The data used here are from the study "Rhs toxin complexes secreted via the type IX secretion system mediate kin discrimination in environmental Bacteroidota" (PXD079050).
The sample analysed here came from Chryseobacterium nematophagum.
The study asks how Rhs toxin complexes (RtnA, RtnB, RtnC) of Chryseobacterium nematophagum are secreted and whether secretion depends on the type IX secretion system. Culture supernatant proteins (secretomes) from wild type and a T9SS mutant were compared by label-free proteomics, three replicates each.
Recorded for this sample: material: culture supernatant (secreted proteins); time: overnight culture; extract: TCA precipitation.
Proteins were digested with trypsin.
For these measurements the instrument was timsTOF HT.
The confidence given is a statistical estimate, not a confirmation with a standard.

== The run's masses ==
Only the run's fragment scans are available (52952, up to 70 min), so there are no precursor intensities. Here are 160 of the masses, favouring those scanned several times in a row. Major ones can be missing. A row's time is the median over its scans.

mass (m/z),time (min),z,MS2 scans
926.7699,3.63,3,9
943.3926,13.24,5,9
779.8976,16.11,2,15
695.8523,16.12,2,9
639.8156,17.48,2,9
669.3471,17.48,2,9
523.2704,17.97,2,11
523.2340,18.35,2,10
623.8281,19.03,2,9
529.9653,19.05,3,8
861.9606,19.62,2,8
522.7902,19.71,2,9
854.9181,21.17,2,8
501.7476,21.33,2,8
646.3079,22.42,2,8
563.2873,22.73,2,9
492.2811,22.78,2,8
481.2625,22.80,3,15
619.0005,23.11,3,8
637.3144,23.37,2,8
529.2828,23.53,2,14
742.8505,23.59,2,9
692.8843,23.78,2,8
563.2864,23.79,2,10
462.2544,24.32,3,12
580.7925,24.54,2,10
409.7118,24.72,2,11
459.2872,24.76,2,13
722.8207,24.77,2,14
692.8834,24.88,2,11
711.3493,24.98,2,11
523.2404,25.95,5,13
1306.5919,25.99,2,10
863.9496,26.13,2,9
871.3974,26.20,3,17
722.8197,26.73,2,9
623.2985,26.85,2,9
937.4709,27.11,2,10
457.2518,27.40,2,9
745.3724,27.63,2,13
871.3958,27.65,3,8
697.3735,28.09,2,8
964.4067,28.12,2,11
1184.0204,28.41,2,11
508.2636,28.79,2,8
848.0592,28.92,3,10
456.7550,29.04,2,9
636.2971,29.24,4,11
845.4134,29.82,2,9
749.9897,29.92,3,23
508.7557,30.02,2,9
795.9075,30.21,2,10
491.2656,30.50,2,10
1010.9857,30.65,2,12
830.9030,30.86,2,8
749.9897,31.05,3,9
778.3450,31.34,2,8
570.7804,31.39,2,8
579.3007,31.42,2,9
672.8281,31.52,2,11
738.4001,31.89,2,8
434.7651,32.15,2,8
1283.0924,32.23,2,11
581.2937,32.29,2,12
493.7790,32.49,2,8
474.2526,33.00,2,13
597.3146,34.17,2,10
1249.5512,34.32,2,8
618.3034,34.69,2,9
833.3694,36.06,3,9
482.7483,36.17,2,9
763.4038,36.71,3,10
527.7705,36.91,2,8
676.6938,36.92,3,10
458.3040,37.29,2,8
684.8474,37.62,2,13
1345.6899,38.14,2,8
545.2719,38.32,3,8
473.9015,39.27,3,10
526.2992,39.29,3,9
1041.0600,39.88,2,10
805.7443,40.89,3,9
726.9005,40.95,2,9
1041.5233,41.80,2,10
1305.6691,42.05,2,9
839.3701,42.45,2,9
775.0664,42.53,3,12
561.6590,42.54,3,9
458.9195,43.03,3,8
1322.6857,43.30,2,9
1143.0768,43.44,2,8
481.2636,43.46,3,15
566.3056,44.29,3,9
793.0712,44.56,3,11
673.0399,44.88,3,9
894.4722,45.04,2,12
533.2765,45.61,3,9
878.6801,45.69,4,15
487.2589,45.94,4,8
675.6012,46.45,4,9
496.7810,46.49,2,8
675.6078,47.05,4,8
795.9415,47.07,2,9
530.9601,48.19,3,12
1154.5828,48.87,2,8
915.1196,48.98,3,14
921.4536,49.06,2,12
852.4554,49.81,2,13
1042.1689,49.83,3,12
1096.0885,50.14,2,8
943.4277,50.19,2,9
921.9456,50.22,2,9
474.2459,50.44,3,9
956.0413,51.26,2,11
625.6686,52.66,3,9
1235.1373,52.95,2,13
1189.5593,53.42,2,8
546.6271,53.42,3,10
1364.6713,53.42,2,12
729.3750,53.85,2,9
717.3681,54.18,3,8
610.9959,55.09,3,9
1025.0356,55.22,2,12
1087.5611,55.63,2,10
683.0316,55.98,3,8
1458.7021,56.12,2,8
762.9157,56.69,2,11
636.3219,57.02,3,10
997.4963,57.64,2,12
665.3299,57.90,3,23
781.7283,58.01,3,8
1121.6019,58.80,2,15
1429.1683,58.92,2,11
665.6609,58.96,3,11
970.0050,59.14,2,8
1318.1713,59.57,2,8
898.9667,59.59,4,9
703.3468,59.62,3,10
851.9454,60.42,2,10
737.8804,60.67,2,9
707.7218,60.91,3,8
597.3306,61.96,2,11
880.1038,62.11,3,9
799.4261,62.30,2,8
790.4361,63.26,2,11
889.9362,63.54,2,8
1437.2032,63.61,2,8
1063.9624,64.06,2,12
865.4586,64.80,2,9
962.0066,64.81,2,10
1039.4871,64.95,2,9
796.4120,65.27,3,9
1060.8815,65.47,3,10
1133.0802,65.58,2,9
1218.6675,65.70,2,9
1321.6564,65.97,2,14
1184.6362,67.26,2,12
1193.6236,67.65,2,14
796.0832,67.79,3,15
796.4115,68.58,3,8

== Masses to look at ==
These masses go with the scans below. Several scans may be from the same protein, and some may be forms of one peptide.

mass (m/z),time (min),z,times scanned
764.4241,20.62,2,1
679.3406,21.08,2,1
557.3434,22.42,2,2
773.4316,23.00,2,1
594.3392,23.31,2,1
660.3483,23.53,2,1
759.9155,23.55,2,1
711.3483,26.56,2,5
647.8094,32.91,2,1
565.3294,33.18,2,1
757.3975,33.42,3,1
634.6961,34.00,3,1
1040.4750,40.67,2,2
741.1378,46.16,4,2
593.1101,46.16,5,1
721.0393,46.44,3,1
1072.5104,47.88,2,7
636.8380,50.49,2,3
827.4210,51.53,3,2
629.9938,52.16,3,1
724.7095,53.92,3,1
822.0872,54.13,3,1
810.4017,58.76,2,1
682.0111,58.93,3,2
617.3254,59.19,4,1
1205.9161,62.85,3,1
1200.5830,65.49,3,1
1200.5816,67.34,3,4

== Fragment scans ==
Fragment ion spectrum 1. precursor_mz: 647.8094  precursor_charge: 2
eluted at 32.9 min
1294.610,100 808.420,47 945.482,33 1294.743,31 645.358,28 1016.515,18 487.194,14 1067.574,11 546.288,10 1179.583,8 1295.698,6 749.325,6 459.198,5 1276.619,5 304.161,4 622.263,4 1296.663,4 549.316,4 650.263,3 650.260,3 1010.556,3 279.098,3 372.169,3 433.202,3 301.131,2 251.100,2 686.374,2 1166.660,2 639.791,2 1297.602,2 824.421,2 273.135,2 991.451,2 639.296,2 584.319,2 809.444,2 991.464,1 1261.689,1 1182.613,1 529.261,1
Match: DYAHYVLEER
ID confidence: 0.99
Protein: oligopeptidase A (D1632_06340, A0A3M7LB48)
Fragment matches: a(2) 251.100, int(HY-CO) 273.135, b(2) 279.098, int(HY) 301.131, y(2) 304.161, int(YAH) 372.169, y(3) 433.202, a(4) 459.198, b(4) 487.194, y(4)-NH3 529.261, y(4) 546.288, a(5) 622.263, precursor-NH3++ 639.296, y(5) 645.358, b(5) 650.260, b(6) 749.325, y(6) 808.420, y(7) 945.482, b(8) 991.451, y(8) 1016.515, y(9) 1179.583, precursor 1294.610

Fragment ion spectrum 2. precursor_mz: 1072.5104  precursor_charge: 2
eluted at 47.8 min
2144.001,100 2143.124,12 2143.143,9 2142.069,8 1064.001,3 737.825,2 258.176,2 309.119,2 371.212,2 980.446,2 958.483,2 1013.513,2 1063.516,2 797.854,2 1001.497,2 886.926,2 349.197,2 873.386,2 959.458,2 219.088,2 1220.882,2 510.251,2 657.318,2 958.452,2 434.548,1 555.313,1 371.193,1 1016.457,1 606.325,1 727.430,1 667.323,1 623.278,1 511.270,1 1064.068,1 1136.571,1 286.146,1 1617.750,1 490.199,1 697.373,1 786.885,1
Match: IDGIETMQIYDHAFYAEK
ID confidence: 0.90
Protein: oligopeptidase A (D1632_06340, A0A3M7LB48)
Fragment matches: y(4) 510.251, y(5) 657.318, y(14)++ 873.386, y(16)++ 958.452, y(8) 980.446, b(9) 1001.497, precursor-H2O++ 1063.516, precursor-NH3++ 1064.001, b(14)-NH3 1617.750, precursor 2144.001

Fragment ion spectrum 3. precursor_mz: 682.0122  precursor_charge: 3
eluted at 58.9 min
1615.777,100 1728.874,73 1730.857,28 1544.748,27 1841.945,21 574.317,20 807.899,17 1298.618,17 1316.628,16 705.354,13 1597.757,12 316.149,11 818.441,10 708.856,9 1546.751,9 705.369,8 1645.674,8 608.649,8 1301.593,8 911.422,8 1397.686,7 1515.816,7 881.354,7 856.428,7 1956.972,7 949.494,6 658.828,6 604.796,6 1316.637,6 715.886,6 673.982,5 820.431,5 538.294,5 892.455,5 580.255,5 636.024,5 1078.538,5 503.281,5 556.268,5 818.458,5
Match: SDILAEVHTMELMAQEVK
ID confidence: 0.99
Protein: Alpha/beta hydrolase (D1632_17760, A0A3M7L5Z1)
Fragment matches: b(3) 316.149, y(4) 503.281, y(5) 574.317, y(6) 705.354, y(7) 818.441, y(15)-NH3++ 856.428, y(11)-H2O 1298.618, y(11) 1316.637, y(12)-H2O 1397.686, y(13) 1544.748, y(14)-H2O 1597.757, y(14) 1615.777, y(15) 1728.874, y(16) 1841.945, y(17) 1956.972

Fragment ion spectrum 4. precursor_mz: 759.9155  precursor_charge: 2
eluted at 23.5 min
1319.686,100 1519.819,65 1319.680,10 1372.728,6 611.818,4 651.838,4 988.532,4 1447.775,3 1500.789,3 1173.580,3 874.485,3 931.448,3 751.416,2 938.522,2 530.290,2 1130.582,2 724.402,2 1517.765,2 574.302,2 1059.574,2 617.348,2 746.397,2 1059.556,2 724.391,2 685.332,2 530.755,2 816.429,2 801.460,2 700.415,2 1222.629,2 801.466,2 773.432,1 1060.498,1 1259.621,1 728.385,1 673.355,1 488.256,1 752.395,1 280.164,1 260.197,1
Match: AKPYANKEIDELK
ID confidence: 0.99
Protein: oligopeptidase A (D1632_06340, A0A3M7LB48)
Fragment matches: y(2) 260.197, b(3)-NH3 280.164, y(9)++ 530.290, int(PYANK) 574.302, y(10)++ 611.818, y(5) 617.348, y(11)-NH3++ 651.838, y(12)++ 724.391, y(6)-H2O 728.385, y(6) 746.397, b(7) 773.432, y(7) 874.485, y(8) 988.532, y(9) 1059.574, b(10) 1130.582, y(10) 1222.629, b(11) 1259.621, y(11) 1319.686, b(12) 1372.728, y(12) 1447.775

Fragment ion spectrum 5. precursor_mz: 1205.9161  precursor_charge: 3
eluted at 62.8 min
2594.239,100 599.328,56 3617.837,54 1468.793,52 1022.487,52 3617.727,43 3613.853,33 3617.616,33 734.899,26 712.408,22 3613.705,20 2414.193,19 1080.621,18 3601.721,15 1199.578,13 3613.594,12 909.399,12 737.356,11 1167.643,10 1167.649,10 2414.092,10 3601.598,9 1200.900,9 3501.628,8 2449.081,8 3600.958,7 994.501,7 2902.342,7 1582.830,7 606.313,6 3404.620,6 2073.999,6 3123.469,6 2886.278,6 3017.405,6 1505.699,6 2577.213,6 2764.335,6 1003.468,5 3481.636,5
Match: SEYILMDGIPYM(+15.99)LEM(+15.99)NTNPGFSPASILPQQAR
ID confidence: 0.90
Protein: D-alanine--D-alanine ligase (ddl, A0A3M7LDL0)
Fragment matches: y(5) 599.328, b(5) 606.313, y(6) 712.408, y(14)++ 734.899, b(6) 737.356, b(8) 909.399, b(9) 1022.487, y(10) 1080.621, y(11) 1167.649, y(14) 1468.793, y(27)++ 1505.699, y(15) 1582.830, y(19) 2073.999, b(21) 2449.081, y(23)-NH3 2577.213, y(23) 2594.239, y(25) 2764.335, b(26)-H2O 2886.278, b(27) 3017.405, y(28) 3123.469

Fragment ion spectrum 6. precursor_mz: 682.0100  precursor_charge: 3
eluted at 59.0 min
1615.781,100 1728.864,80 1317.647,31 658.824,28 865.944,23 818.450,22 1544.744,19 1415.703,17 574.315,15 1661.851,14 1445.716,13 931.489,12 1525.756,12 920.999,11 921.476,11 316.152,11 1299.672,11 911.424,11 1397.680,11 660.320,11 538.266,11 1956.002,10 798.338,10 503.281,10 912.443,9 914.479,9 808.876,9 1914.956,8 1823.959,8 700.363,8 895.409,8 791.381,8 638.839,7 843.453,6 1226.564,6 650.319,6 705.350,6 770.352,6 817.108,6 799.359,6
Same precursor as scan 3 and at about the same time. Recurring here: scan 3's b(3), y(4), y(5), y(6), y(7), y(13), y(14) and y(15).
Match: SDILAEVHTMELMAQEVK
ID confidence: 0.99
Protein: Alpha/beta hydrolase (D1632_17760, A0A3M7L5Z1)
Fragment matches: b(3) 316.152, y(4) 503.281, y(5) 574.315, y(11)-NH3++ 650.319, y(11)++ 658.824, y(6) 705.350, y(7) 818.450, y(16)++ 921.476, b(11) 1226.564, y(12)-H2O 1397.680, y(12) 1415.703, y(13) 1544.744, y(14) 1615.781, y(15) 1728.864, y(16)-H2O 1823.959

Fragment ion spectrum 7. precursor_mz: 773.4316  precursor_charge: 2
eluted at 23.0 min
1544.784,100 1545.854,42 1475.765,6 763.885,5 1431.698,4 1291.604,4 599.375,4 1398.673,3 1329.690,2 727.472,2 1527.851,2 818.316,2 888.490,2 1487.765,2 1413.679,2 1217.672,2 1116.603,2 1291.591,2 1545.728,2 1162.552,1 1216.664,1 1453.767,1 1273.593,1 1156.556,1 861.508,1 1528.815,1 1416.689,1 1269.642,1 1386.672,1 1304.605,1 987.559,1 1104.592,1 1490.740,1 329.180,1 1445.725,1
Match: SGALLNEKDKETLK
ID confidence: 0.60
Protein: oligopeptidase A (D1632_06340, A0A3M7LB48), if the peptide is right
Fragment matches: b(4) 329.180, y(7) 861.508, y(9) 1104.592, y(10) 1217.672, b(12)-NH3 1269.642, precursor 1545.854

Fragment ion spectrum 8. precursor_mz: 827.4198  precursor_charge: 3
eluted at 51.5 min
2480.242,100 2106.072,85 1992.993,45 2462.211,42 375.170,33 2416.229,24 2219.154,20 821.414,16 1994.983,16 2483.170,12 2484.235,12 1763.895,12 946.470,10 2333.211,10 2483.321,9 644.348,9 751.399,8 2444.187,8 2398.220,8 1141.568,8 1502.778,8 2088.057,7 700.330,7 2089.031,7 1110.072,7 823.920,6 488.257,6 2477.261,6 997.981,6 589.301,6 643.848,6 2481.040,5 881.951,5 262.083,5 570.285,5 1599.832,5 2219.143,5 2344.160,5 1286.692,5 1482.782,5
Match: M(+15.99)NILTENFNTPYHSAPFNIIK
ID confidence: 0.90
Protein: oligopeptidase A (D1632_06340, A0A3M7LB48)
Fragment matches: b(2) 262.083, b(3) 375.170, b(4) 488.257, b(5) 589.301, y(11)++ 643.848, y(11)++ isotope 644.348, b(6)-H2O 700.330, y(13)++ 751.399, precursor-H2O+++ 821.414, y(15)++ 881.951, y(16)++ 946.470, y(19)++ 1110.072, y(11) 1286.692, y(17) 1992.993, y(18)-H2O 2088.057, y(18)-NH3 2089.031, y(18) 2106.072, y(19) 2219.154, y(20) 2333.211, precursor 2480.242

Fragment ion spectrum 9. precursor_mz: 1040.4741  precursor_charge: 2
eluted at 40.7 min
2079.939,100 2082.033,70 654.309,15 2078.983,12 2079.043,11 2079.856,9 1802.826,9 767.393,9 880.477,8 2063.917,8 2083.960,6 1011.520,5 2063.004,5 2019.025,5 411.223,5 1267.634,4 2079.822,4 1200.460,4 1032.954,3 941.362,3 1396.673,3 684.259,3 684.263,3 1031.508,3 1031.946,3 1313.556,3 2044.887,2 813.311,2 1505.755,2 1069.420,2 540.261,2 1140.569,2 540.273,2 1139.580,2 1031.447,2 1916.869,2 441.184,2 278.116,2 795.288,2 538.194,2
Match: YNYNEEQQMLLNETYK
ID confidence: 0.99
Protein: oligopeptidase A (D1632_06340, A0A3M7LB48)
Fragment matches: b(2) 278.116, y(3) 411.223, b(3) 441.184, b(4)-NH3 538.194, y(4) 540.261, y(5) 654.309, b(5) 684.263, y(6) 767.393, b(6)-H2O 795.288, b(6) 813.311, y(7) 880.477, b(7) 941.362, y(8) 1011.520, precursor-NH3++ 1031.946, b(8) 1069.420, y(9) 1139.580, b(9) 1200.460, y(10) 1267.634, b(10) 1313.556, y(11) 1396.673, y(14) 1802.826, y(15) 1916.869, precursor 2079.939

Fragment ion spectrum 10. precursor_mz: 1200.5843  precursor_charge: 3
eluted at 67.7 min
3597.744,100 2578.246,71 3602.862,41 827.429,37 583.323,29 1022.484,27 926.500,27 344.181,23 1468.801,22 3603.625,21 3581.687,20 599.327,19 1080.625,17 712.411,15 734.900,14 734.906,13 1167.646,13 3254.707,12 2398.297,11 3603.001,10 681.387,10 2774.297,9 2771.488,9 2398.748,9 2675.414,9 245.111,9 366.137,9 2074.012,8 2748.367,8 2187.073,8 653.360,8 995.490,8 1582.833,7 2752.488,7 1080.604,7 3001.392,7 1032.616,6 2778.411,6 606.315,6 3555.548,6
Compared with scan 5, the neutral mass is about 16.00 Da lighter. Recurring here: that scan's y(5), y(6), y(10), y(11), y(14), y(14)++, y(15) and y(19). Shifted by that mass: scan 5's b(27) to 3001.392, y(23) to 2578.246, y(25) to 2748.367.
Match: SEYILMDGIPYMLEM(+15.99)NTNPGFSPASILPQQAR
ID confidence: 0.80
Competing matches: SEYILMDGIPYM(+15.99)LEMNTNPGFSPASILPQQAR (confidence 0.10)
Protein: D-alanine--D-alanine ligase (ddl, A0A3M7LDL0)
Fragment matches, assuming the first: y(5) 599.327, b(5) 606.315, y(6) 712.411, y(14)++ 734.900, b(9) 1022.484, y(10) 1080.625, y(11) 1167.646, y(14) 1468.801, y(15) 1582.833, y(19) 2074.012, y(20) 2187.073, y(23) 2578.246, y(25) 2748.367, b(27) 3001.392

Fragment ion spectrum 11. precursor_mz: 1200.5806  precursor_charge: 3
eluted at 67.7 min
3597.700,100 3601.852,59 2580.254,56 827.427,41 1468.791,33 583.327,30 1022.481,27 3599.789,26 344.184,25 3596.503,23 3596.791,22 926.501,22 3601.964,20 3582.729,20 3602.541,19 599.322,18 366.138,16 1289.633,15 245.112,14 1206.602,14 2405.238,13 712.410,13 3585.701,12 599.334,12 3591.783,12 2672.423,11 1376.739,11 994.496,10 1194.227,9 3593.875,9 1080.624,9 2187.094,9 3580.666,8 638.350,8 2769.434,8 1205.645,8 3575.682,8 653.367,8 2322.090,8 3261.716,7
Match: SEYILMDGIPYMLEM(+15.99)NTNPGFSPASILPQQAR
ID confidence: 0.50
Competing matches: SEYILMDGIPYM(+15.99)LEMNTNPGFSPASILPQQAR (confidence 0.10)
Protein: D-alanine--D-alanine ligase (ddl, A0A3M7LDL0), if the peptide is right
Fragment matches, assuming the first: y(5) 599.322, y(6) 712.410, a(9) 994.496, b(9) 1022.481, y(10) 1080.624, y(23)++ 1289.633, y(14) 1468.791, y(20) 2187.094

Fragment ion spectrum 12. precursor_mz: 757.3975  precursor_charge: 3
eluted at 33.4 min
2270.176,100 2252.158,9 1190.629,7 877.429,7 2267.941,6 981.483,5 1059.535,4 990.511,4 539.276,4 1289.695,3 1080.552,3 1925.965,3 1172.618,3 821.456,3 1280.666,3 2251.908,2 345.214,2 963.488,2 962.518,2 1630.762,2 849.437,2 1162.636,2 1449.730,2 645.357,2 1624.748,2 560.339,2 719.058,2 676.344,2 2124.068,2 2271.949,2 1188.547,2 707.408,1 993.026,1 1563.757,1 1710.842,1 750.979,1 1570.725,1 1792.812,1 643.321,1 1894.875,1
Match: DGINSRPHISIVC(+57.02)NFSKPTK
ID confidence: 0.99
Protein: oligopeptidase A (D1632_06340, A0A3M7LB48)
Fragment matches: y(3) 345.214, b(10)++ 539.276, y(5) 560.339, b(6) 643.321, b(12)++ 645.357, y(6) 707.408, y(19)+++ 719.058, y(7) 821.456, a(8) 849.437, b(8) 877.429, a(9) 962.518, b(17)++ 963.488, y(8) 981.483, b(9) 990.511, y(17)++ 993.026, b(10)-H2O 1059.535, y(9) 1080.552, a(11) 1162.636, b(11)-H2O 1172.618, b(11) 1190.629, y(11) 1280.666, b(12) 1289.695, b(13) 1449.730, b(14) 1563.757, b(15) 1710.842, b(17) 1925.965, b(19) 2124.068, precursor 2270.176

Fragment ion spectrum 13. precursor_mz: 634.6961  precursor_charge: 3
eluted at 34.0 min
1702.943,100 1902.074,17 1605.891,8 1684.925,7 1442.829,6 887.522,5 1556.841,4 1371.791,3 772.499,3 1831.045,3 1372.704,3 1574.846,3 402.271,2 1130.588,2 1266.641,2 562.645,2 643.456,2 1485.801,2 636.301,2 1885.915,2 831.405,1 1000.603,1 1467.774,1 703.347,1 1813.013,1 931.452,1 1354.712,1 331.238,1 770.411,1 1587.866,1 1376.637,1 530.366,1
Against scan 4, this peptide measures about 383.25 Da heavier. Recurring here: that scan's b(10) and b(12). Shifted by that mass: scan 4's y(2) to 643.456 (y(6) here), y(5) to 1000.603 (y(9) here), y(8) to 1371.791 (y(12) here), y(9) to 1442.829 (y(13) here), y(10) to 1605.891 (y(14) here).
Match: AKPYANKEIDELKALAK
ID confidence: 0.99
Protein: oligopeptidase A (D1632_06340, A0A3M7LB48)
Fragment matches: y(3) 331.238, y(4) 402.271, y(5) 530.366, y(6) 643.456, int(PYANKE) 703.347, y(7) 772.499, y(8) 887.522, y(9) 1000.603, b(10) 1130.588, b(12)-H2O 1354.712, y(12) 1371.791, b(12) 1372.704, y(13) 1442.829, y(14)-H2O 1587.866, y(14) 1605.891, b(15) 1684.925, y(15) 1702.943, y(16)-H2O 1813.013, y(16) 1831.045, precursor 1902.074

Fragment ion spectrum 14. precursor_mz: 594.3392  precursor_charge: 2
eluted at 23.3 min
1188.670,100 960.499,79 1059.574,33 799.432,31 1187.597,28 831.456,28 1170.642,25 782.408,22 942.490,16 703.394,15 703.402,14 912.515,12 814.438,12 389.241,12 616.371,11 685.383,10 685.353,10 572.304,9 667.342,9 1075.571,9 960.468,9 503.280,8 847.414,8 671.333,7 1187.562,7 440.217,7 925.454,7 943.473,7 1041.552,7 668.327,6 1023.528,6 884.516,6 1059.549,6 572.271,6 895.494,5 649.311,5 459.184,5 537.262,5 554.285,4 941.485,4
Match: KVLDTQNLEK
ID confidence: 0.99
Protein: Alpha/beta hydrolase (D1632_17760, A0A3M7L5Z1)
Fragment matches: y(3) 389.241, int(DTQN) 459.184, y(4) 503.280, b(6) 685.383, b(7)-NH3 782.408, b(7) 799.432, y(7) 847.414, a(8) 884.516, b(8)-NH3 895.494, b(8) 912.515, y(8)-H2O 942.490, y(8)-NH3 943.473, y(8) 960.499, b(9)-H2O 1023.528, b(9) 1041.552, y(9) 1059.574

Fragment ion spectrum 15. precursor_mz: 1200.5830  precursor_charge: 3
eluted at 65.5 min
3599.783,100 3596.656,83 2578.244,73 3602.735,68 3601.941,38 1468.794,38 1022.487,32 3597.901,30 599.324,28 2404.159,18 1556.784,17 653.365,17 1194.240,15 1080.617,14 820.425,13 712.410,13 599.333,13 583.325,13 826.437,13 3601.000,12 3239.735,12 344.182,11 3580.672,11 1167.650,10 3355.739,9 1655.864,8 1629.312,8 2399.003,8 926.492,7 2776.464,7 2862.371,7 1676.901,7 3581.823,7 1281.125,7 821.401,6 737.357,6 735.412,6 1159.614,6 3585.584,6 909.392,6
Match: SEYILMDGIPYMLEM(+15.99)NTNPGFSPASILPQQAR
ID confidence: 0.45
Competing matches: SEYILMDGIPYM(+15.99)LEMNTNPGFSPASILPQQAR (confidence 0.45)
Protein: D-alanine--D-alanine ligase (ddl, A0A3M7LDL0)
Fragment matches, assuming the first: y(5) 599.324, y(6) 712.410, b(6) 737.357, b(9) 1022.487, y(10) 1080.617, y(11) 1167.650, y(14) 1468.794, y(23) 2578.244

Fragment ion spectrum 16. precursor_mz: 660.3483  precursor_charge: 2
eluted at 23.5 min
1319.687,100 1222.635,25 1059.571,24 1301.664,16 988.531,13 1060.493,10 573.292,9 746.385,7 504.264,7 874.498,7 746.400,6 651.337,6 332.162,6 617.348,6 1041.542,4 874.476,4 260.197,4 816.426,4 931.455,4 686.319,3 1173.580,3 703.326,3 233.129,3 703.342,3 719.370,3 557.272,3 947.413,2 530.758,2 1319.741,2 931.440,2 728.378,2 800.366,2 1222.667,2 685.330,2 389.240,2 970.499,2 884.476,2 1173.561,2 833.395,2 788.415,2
Compared with scan 4, this peptide measures about 199.13 Da lighter. Shared peaks include that scan's y(2), y(5), y(6), y(7), y(8), y(9) and y(10). Moved by the same mass: that scan's b(10) to 931.455 (b(8) here), b(11) to 1060.493 (b(9) here), b(12) to 1173.580 (b(10) here).
Match: PYANKEIDELK
ID confidence: 0.99
Protein: oligopeptidase A (D1632_06340, A0A3M7LB48)
Fragment matches: a(2) 233.129, y(2) 260.197, b(3) 332.162, y(3) 389.240, y(4) 504.264, b(9)++ 530.758, b(5)-NH3 557.272, y(5) 617.348, precursor-H2O++ 651.337, b(6)-H2O 685.330, b(6)-NH3 686.319, b(6) 703.342, y(6)-H2O 728.378, y(6) 746.400, b(7) 816.426, y(7) 874.498, b(8) 931.455, y(8) 988.531, y(9) 1059.571, b(9) 1060.493, b(10) 1173.580, y(10) 1222.635, precursor 1319.687

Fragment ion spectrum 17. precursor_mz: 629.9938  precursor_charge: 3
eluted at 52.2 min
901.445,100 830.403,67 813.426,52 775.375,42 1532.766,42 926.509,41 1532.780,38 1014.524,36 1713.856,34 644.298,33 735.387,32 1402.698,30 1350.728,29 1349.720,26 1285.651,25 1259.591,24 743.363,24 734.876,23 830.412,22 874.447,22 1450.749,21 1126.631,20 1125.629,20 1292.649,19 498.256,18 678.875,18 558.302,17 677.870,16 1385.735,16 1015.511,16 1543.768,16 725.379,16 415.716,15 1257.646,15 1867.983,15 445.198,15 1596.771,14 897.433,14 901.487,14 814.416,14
Match: SLQFGQNVLASTNAYFK
ID confidence: 0.90
Protein: oligopeptidase A (D1632_06340, A0A3M7LB48)
Fragment matches: b(6)-NH3 644.298, y(6) 743.363, b(7) 775.375, y(7) 830.403, b(8) 874.447, y(8) 901.445, y(9) 1014.524

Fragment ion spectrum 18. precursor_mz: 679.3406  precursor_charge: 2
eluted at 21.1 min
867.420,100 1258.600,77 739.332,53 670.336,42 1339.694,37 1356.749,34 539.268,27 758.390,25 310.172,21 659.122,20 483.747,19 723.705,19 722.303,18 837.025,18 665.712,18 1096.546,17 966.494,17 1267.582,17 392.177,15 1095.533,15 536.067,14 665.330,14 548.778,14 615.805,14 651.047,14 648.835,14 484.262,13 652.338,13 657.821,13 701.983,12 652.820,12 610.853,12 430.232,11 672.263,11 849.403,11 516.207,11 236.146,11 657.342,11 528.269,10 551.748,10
Match: VYEVKENGEYK
ID confidence: 0.99
Protein: oligopeptidase A (D1632_06340, A0A3M7LB48)
Fragment matches: y(2) 310.172, b(3) 392.177, y(8)++ 483.747, y(9)-H2O++ 539.268, precursor-H2O++ 670.336, y(6)-NH3 722.303, y(6) 739.332, y(7)-H2O 849.403, y(7) 867.420, y(8) 966.494, y(9) 1095.533, y(9) isotope 1096.546, y(10) 1258.600

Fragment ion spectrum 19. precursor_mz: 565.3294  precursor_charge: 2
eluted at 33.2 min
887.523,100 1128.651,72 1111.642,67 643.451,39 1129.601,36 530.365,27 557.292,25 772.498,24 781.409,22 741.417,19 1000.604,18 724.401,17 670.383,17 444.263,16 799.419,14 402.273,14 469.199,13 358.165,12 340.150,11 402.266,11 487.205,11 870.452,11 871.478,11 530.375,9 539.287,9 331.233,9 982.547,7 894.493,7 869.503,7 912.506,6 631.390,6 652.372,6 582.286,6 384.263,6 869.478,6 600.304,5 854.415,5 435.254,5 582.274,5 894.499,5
Relative to scan 13, the neutral mass is about 772.42 Da lighter. Recurring here: that scan's y(3), y(4), y(5), y(6), y(7), y(8) and y(9). Moved by the same mass: scan 13's b(10) to 358.165 (b(3) here), b(15) to 912.506 (b(8) here).
Match: EIDELKALAK
ID confidence: 0.99
Protein: oligopeptidase A (D1632_06340, A0A3M7LB48)
Fragment matches: y(3) 331.233, b(3)-H2O 340.150, b(3) 358.165, y(4)-H2O 384.263, y(4) 402.273, y(8)-H2O++ 435.254, y(8)++ 444.263, b(4)-H2O 469.199, b(4) 487.205, y(5) 530.365, b(5)-H2O 582.274, y(6) 643.451, y(7) 772.498, b(7)-H2O 781.409, b(7) 799.419, y(8)-H2O 869.503, y(8) 887.523, b(8)-H2O 894.493, b(8) 912.506, y(9) 1000.604

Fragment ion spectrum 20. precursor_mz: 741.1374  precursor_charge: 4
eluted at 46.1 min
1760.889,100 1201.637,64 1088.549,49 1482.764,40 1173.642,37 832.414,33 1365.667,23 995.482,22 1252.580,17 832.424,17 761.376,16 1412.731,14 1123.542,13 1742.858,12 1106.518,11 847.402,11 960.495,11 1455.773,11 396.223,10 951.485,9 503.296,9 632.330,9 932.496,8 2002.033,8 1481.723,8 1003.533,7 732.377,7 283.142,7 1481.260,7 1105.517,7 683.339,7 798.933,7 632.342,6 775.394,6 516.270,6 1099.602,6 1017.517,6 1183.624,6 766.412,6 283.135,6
Match: HITHKDDLAGIPNAILEQYAEEAKER
ID confidence: 0.99
Protein: oligopeptidase A (D1632_06340, A0A3M7LB48)
Fragment matches: b(7)+++ 283.142, int(IPNA) 396.223, y(4) 503.296, b(9)++ 516.270, y(5) 632.342, y(11)++ 683.339, b(6) 732.377, y(6) 761.376, y(13)++ 775.394, b(15)++ 798.933, y(7) 832.414, b(7) 847.402, a(8) 932.496, b(8) 960.495, y(8) 995.482, b(10) 1088.549, y(9)-H2O 1105.517, y(9)-NH3 1106.518, y(9) 1123.542, a(11) 1173.642, b(11)-H2O 1183.624, b(11) 1201.637, y(10) 1252.580, y(11) 1365.667, b(13) 1412.731, precursor++ 1481.260, y(15)-H2O 1742.858, y(15) 1760.889, y(18) 2002.033

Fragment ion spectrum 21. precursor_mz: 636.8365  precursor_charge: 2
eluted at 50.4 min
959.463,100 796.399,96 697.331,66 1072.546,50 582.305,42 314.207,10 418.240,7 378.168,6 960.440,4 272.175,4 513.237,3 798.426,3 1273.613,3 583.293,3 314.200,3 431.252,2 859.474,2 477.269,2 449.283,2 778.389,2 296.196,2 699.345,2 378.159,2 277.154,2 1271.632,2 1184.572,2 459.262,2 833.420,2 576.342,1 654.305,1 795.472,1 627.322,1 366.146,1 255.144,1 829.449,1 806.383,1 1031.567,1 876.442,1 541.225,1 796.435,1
Match: SLLYVDYFPR
ID confidence: 0.99
Protein: oligopeptidase A (D1632_06340, A0A3M7LB48)
Fragment matches: y(2)-NH3 255.144, y(2) 272.175, int(LY) 277.154, b(3)-H2O 296.196, b(3) 314.207, int(YVD) 378.168, b(4)-H2O 459.262, b(4) 477.269, b(5) 576.342, y(4) 582.305, y(5) 697.331, y(6)-H2O 778.389, y(6) 796.399, y(7) 959.463, y(8) 1072.546

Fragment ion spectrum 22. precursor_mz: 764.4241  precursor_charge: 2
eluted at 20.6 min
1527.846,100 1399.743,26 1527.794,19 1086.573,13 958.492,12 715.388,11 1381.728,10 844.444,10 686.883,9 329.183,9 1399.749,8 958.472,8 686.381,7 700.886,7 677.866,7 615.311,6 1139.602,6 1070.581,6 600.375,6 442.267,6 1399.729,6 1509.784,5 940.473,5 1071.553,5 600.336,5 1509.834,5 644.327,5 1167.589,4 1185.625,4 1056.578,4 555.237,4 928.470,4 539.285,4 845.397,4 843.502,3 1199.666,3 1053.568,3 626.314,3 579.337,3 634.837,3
Match: unknown

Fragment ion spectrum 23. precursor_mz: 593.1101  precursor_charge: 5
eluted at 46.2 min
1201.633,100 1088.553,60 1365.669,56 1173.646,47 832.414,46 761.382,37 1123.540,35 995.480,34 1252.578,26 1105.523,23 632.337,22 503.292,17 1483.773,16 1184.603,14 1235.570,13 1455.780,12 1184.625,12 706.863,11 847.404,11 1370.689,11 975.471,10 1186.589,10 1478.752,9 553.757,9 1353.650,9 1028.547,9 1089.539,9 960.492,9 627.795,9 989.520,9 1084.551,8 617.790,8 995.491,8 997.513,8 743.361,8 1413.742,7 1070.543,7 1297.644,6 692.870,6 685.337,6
Same neutral mass as scan 20, in a different charge state and at about the same time. Recurring here: scan 20's y(4), y(5), y(6), y(7), y(8), y(9), y(10) and y(11).
Match: HITHKDDLAGIPNAILEQYAEEAKER
ID confidence: 0.99
Protein: oligopeptidase A (D1632_06340, A0A3M7LB48)
Fragment matches: y(4) 503.292, y(9)-NH3++ 553.757, y(10)-H2O++ 617.790, y(5) 632.337, b(13)++ 706.863, y(6)-H2O 743.361, y(6) 761.382, y(7) 832.414, b(7) 847.404, b(8) 960.492, y(8) 995.480, b(10)-H2O 1070.543, b(10) 1088.553, y(9)-H2O 1105.523, y(9) 1123.540, a(11) 1173.646, b(11)-NH3 1184.603, b(11) 1201.633, y(10)-NH3 1235.570, y(10) 1252.578, y(11) 1365.669, a(14) 1455.780, y(12) 1478.752, b(14) 1483.773

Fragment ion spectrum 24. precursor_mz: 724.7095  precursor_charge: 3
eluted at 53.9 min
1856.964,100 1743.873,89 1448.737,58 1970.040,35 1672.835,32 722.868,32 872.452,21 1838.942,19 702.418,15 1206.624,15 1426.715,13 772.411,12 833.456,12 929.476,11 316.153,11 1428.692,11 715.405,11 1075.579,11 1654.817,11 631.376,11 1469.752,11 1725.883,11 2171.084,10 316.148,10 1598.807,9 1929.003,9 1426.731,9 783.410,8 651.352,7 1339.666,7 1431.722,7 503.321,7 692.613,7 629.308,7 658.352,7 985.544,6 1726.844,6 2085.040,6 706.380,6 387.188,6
Against scan 3, the neutral mass is about 128.09 Da heavier. The peaks in common include that scan's b(3). Shifted by that mass: that scan's y(4) to 631.376 (y(5) here), y(5) to 702.418 (y(6) here), y(6) to 833.456 (y(7) here), y(13) to 1672.835 (y(14) here), y(14) to 1743.873 (y(15) here).
Match: SDILAEVHTMELMAQEVKK
ID confidence: 0.99
Protein: Alpha/beta hydrolase (D1632_17760, A0A3M7L5Z1)
Fragment matches: b(3) 316.148, y(4) 503.321, b(6) 629.308, y(5) 631.376, y(6) 702.418, y(12)++ 722.868, y(13)++ 772.411, y(7) 833.456, y(15)++ 872.452, y(17)++ 985.544, y(9) 1075.579, y(10) 1206.624, b(12) 1339.666, y(12)-H2O 1426.715, y(14)-H2O 1654.817, y(14) 1672.835, y(15)-H2O 1725.883, y(15)-NH3 1726.844, y(15) 1743.873, y(16)-H2O 1838.942, y(16) 1856.964, y(17) 1970.040, y(18) 2085.040

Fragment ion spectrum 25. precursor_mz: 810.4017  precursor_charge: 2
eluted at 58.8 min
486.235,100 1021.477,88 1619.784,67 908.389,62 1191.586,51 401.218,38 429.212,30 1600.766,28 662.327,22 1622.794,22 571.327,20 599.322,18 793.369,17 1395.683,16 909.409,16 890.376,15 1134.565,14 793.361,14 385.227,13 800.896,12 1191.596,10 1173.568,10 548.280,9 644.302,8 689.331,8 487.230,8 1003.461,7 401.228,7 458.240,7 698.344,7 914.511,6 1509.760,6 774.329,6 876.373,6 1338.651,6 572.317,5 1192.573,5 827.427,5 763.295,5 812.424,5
Match: (-17.03)-QLGFGILDMNYHTK
ID confidence: 0.99
Protein: oligopeptidase A (D1632_06340, A0A3M7LB48)
Fragment matches: y(3) 385.227, a(4) 401.218, b(4) 429.212, a(5) 458.240, b(5) 486.235, y(4) 548.280, a(6) 571.327, b(6) 599.322, y(5)-H2O 644.302, y(5) 662.327, y(12)-H2O++ 689.331, y(12)++ 698.344, y(6) 793.369, b(8) 827.427, y(7)-H2O 890.376, y(7) 908.389, y(8)-H2O 1003.461, y(8) 1021.477, y(9) 1134.565, y(10)-H2O 1173.568, y(10) 1191.586, y(11) 1338.651, y(12) 1395.683, precursor 1619.784

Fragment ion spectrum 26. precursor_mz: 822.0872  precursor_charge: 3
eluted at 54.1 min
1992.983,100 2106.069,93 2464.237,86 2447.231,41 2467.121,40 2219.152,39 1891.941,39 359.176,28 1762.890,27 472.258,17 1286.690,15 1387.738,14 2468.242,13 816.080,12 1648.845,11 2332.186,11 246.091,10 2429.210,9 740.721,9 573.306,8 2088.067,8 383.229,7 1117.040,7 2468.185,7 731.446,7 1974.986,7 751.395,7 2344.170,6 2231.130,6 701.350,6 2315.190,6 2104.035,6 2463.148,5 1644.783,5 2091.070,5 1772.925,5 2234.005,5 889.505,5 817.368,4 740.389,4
Against scan 8, the neutral mass is about 16.00 Da lighter. The peaks in common include scan 8's y(11), y(13)++, y(17), y(18) and y(19). Shifted by that mass: that scan's b(2) to 246.091, b(3) to 359.176, b(4) to 472.258, b(5) to 573.306.
Match: MNILTENFNTPYHSAPFNIIK
ID confidence: 0.99
Protein: oligopeptidase A (D1632_06340, A0A3M7LB48)
Fragment matches: b(2) 246.091, b(3) 359.176, b(4) 472.258, b(5) 573.306, y(6) 731.446, y(19)+++ 740.389, y(19)+++ isotope 740.721, y(13)++ 751.395, precursor-H2O+++ 816.080, y(11) 1286.690, y(12) 1387.738, y(14) 1648.845, y(15) 1762.890, y(16) 1891.941, y(17)-H2O 1974.986, y(17) 1992.983, y(18)-H2O 2088.067, y(18) 2106.069, y(19) 2219.152, y(20)-H2O 2315.190, precursor 2464.237

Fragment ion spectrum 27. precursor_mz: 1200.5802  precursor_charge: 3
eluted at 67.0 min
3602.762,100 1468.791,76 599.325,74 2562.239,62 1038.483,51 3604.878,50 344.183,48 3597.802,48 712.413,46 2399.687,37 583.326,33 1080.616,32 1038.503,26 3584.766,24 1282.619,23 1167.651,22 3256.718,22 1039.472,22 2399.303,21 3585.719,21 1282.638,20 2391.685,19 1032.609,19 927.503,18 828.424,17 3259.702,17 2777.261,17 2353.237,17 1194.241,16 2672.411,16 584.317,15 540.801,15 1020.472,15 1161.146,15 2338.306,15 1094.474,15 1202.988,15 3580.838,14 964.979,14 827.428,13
Against scan 5, the neutral mass is about 16.01 Da lighter. The peaks in common include scan 5's y(5), y(6), y(10), y(11) and y(14).
Match: SEYILM(+15.99)DGIPYMLEMNTNPGFSPASILPQQAR
ID confidence: 0.60
Protein: D-alanine--D-alanine ligase (ddl, A0A3M7LDL0), if the peptide is right
Fragment matches: y(10)++ 540.801, y(11)++ 584.317, y(5) 599.325, y(6) 712.413, y(18)++ 964.979, b(9)-H2O 1020.472, b(9) 1038.483, y(10) 1080.616, y(11) 1167.651, y(14) 1468.791, y(23) 2562.239

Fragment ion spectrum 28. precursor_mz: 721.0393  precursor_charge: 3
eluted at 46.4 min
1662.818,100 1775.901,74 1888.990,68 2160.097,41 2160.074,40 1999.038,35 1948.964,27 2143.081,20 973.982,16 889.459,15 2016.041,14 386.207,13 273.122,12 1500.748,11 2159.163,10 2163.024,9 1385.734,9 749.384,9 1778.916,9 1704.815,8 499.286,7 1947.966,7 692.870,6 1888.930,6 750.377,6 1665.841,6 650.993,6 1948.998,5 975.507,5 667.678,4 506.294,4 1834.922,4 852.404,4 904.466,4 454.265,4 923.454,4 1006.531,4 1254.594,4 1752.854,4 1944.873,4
Match: SGQLIYDSLDRNLYNVYK
ID confidence: 0.90
Protein: D-alanine--D-alanine ligase (ddl, A0A3M7LDL0)
Fragment matches: b(3) 273.122, b(4) 386.207, b(5) 499.286, y(11)++ 692.870, y(12)++ 750.377, y(13) 1662.818, b(15) 1752.854, y(14) 1775.901, b(16)-NH3 1834.922, y(15) 1888.990, y(16)-H2O 1999.038

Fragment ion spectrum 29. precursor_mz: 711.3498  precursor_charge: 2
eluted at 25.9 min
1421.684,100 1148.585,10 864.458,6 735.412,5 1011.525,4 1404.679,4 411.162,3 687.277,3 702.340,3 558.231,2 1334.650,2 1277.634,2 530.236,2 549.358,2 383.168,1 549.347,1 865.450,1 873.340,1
Match: SLQDNADIKDFR
ID confidence: 0.50
Protein: Periplasmic chaperone PpiD (D1631_04330, A0A3M7TD75), if the peptide is right
Fragment matches: precursor-H2O++ 702.340, y(7) 864.458, y(11) 1334.650

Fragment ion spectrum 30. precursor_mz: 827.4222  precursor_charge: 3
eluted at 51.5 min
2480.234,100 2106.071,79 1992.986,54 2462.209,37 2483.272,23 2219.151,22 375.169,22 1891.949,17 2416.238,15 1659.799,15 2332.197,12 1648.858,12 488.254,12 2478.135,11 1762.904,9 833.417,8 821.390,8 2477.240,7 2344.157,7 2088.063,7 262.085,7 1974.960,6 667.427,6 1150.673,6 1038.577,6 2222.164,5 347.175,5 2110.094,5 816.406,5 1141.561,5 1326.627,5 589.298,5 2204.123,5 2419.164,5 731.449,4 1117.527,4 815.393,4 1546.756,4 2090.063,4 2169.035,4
The same precursor as scan 8 and at about the same time. Recurring here: scan 8's b(2), b(3), b(4), b(5), y(17), y(18) and y(19).
Match: M(+15.99)NILTENFNTPYHSAPFNIIK
ID confidence: 0.90
Protein: oligopeptidase A (D1632_06340, A0A3M7LB48)
Fragment matches: b(2) 262.085, a(3) 347.175, b(3) 375.169, b(4) 488.254, b(5) 589.298, y(6) 731.449, y(14)-NH3++ 816.406, y(14) 1648.858, y(15) 1762.904, y(16) 1891.949, y(17)-H2O 1974.960, y(17) 1992.986, y(18)-H2O 2088.063, y(18) 2106.071, y(19) 2219.151, precursor 2480.234

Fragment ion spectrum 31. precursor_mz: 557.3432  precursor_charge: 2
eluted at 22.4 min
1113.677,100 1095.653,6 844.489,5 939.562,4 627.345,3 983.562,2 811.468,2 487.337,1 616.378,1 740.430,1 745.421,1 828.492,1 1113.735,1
Match: IRVEEIAKR
ID confidence: 0.99
Protein: D-alanine--D-alanine ligase (ddl, A0A3M7LDL0)
Fragment matches: y(4) 487.337, y(5) 616.378, b(5) 627.345, b(6) 740.430, y(6) 745.421, b(7) 811.468, y(7) 844.489, b(8) 939.562, y(8)-NH3 983.562, precursor 1113.677

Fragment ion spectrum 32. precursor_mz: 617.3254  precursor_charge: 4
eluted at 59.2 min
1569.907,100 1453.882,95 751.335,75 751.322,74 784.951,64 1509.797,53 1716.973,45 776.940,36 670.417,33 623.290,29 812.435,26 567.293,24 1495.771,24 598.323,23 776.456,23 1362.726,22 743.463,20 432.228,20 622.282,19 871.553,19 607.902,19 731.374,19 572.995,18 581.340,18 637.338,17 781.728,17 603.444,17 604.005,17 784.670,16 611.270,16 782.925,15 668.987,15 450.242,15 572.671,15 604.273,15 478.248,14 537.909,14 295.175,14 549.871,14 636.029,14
Match: KSFSGDEFDNQNLIKELLQLK
ID confidence: 0.90
Protein: oligopeptidase A (D1632_06340, A0A3M7LB48)
Fragment matches: b(4)-H2O 432.228, b(6)-H2O 604.273, b(6) 622.282, y(11)++ 670.417, y(6) 743.463, b(7) 751.322, y(13)++ 784.951, y(7) 871.553, y(12) 1453.882

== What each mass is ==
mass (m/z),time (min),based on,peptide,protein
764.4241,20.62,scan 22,unlabelled,-
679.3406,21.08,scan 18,VYEVKENGEYK,oligopeptidase A (A0A3M7LB48)
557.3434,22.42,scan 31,IRVEEIAKR,ddl
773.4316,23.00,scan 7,SGALLNEKDKETLK (uncertain),"oligopeptidase A (A0A3M7LB48), if the peptide is right"
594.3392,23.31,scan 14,KVLDTQNLEK,Alpha/beta hydrolase (A0A3M7L5Z1)
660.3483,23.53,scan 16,PYANKEIDELK,oligopeptidase A (A0A3M7LB48)
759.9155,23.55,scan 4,AKPYANKEIDELK,oligopeptidase A (A0A3M7LB48)
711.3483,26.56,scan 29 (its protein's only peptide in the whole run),SLQDNADIKDFR (uncertain),"Periplasmic chaperone PpiD (A0A3M7TD75), if the peptide is right (rests on one peptide)"
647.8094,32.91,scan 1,DYAHYVLEER,oligopeptidase A (A0A3M7LB48)
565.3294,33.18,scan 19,EIDELKALAK,oligopeptidase A (A0A3M7LB48)
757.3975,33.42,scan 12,DGINSRPHISIVC(+57.02)NFSKPTK,oligopeptidase A (A0A3M7LB48)
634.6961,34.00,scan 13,AKPYANKEIDELKALAK,oligopeptidase A (A0A3M7LB48)
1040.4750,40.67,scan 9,YNYNEEQQMLLNETYK,oligopeptidase A (A0A3M7LB48)
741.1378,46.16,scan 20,HITHKDDLAGIPNAILEQYAEEAKER,oligopeptidase A (A0A3M7LB48)
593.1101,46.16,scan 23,HITHKDDLAGIPNAILEQYAEEAKER,oligopeptidase A (A0A3M7LB48)
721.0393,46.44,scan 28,SGQLIYDSLDRNLYNVYK,ddl
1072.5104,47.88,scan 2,IDGIETMQIYDHAFYAEK,oligopeptidase A (A0A3M7LB48)
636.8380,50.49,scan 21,SLLYVDYFPR,oligopeptidase A (A0A3M7LB48)
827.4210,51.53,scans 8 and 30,M(+15.99)NILTENFNTPYHSAPFNIIK,oligopeptidase A (A0A3M7LB48)
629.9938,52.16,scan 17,SLQFGQNVLASTNAYFK,oligopeptidase A (A0A3M7LB48)
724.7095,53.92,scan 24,SDILAEVHTMELMAQEVKK,Alpha/beta hydrolase (A0A3M7L5Z1)
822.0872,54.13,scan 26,MNILTENFNTPYHSAPFNIIK,oligopeptidase A (A0A3M7LB48)
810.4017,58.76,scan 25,(-17.03)-QLGFGILDMNYHTK,oligopeptidase A (A0A3M7LB48)
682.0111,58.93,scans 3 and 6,SDILAEVHTMELMAQEVK,Alpha/beta hydrolase (A0A3M7L5Z1)
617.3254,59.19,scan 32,KSFSGDEFDNQNLIKELLQLK,oligopeptidase A (A0A3M7LB48)
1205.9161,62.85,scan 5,SEYILMDGIPYM(+15.99)LEM(+15.99)NTNPGFSPASILPQQAR,ddl
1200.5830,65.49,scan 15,SEYILMDGIPYMLEM(+15.99)NTNPGFSPASILPQQAR (site uncertain),ddl
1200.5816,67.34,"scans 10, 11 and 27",SEYILMDGIPYMLEM(+15.99)NTNPGFSPASILPQQAR (site uncertain),ddl

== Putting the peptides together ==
- Scans 1, 2, 4, 8, 9, 12, 13, 16, 17, 18, 19, 20, 21, 23, 25, 26, 30 and 32: 15 peptides of oligopeptidase A (D1632_06340, A0A3M7LB48). These scans cover residues 1-21, 123-138, 166-208, 245-265, 276-285, 304-338, 391-411, 430-449 and 546-559 of its 672 residues. Scan 7 may belong here too.
- Scans 3, 6, 14 and 24: 3 peptides of Alpha/beta hydrolase (D1632_17760, A0A3M7L5Z1). These scans cover residues 51-78 of its 260 residues.
- Scans 5, 10, 15, 28 and 31: 3 peptides of D-alanine--D-alanine ligase (ddl, A0A3M7LDL0). These scans cover residues 23-40, 254-262 and 275-306 of its 329 residues. Scans 11 and 27 may belong here too.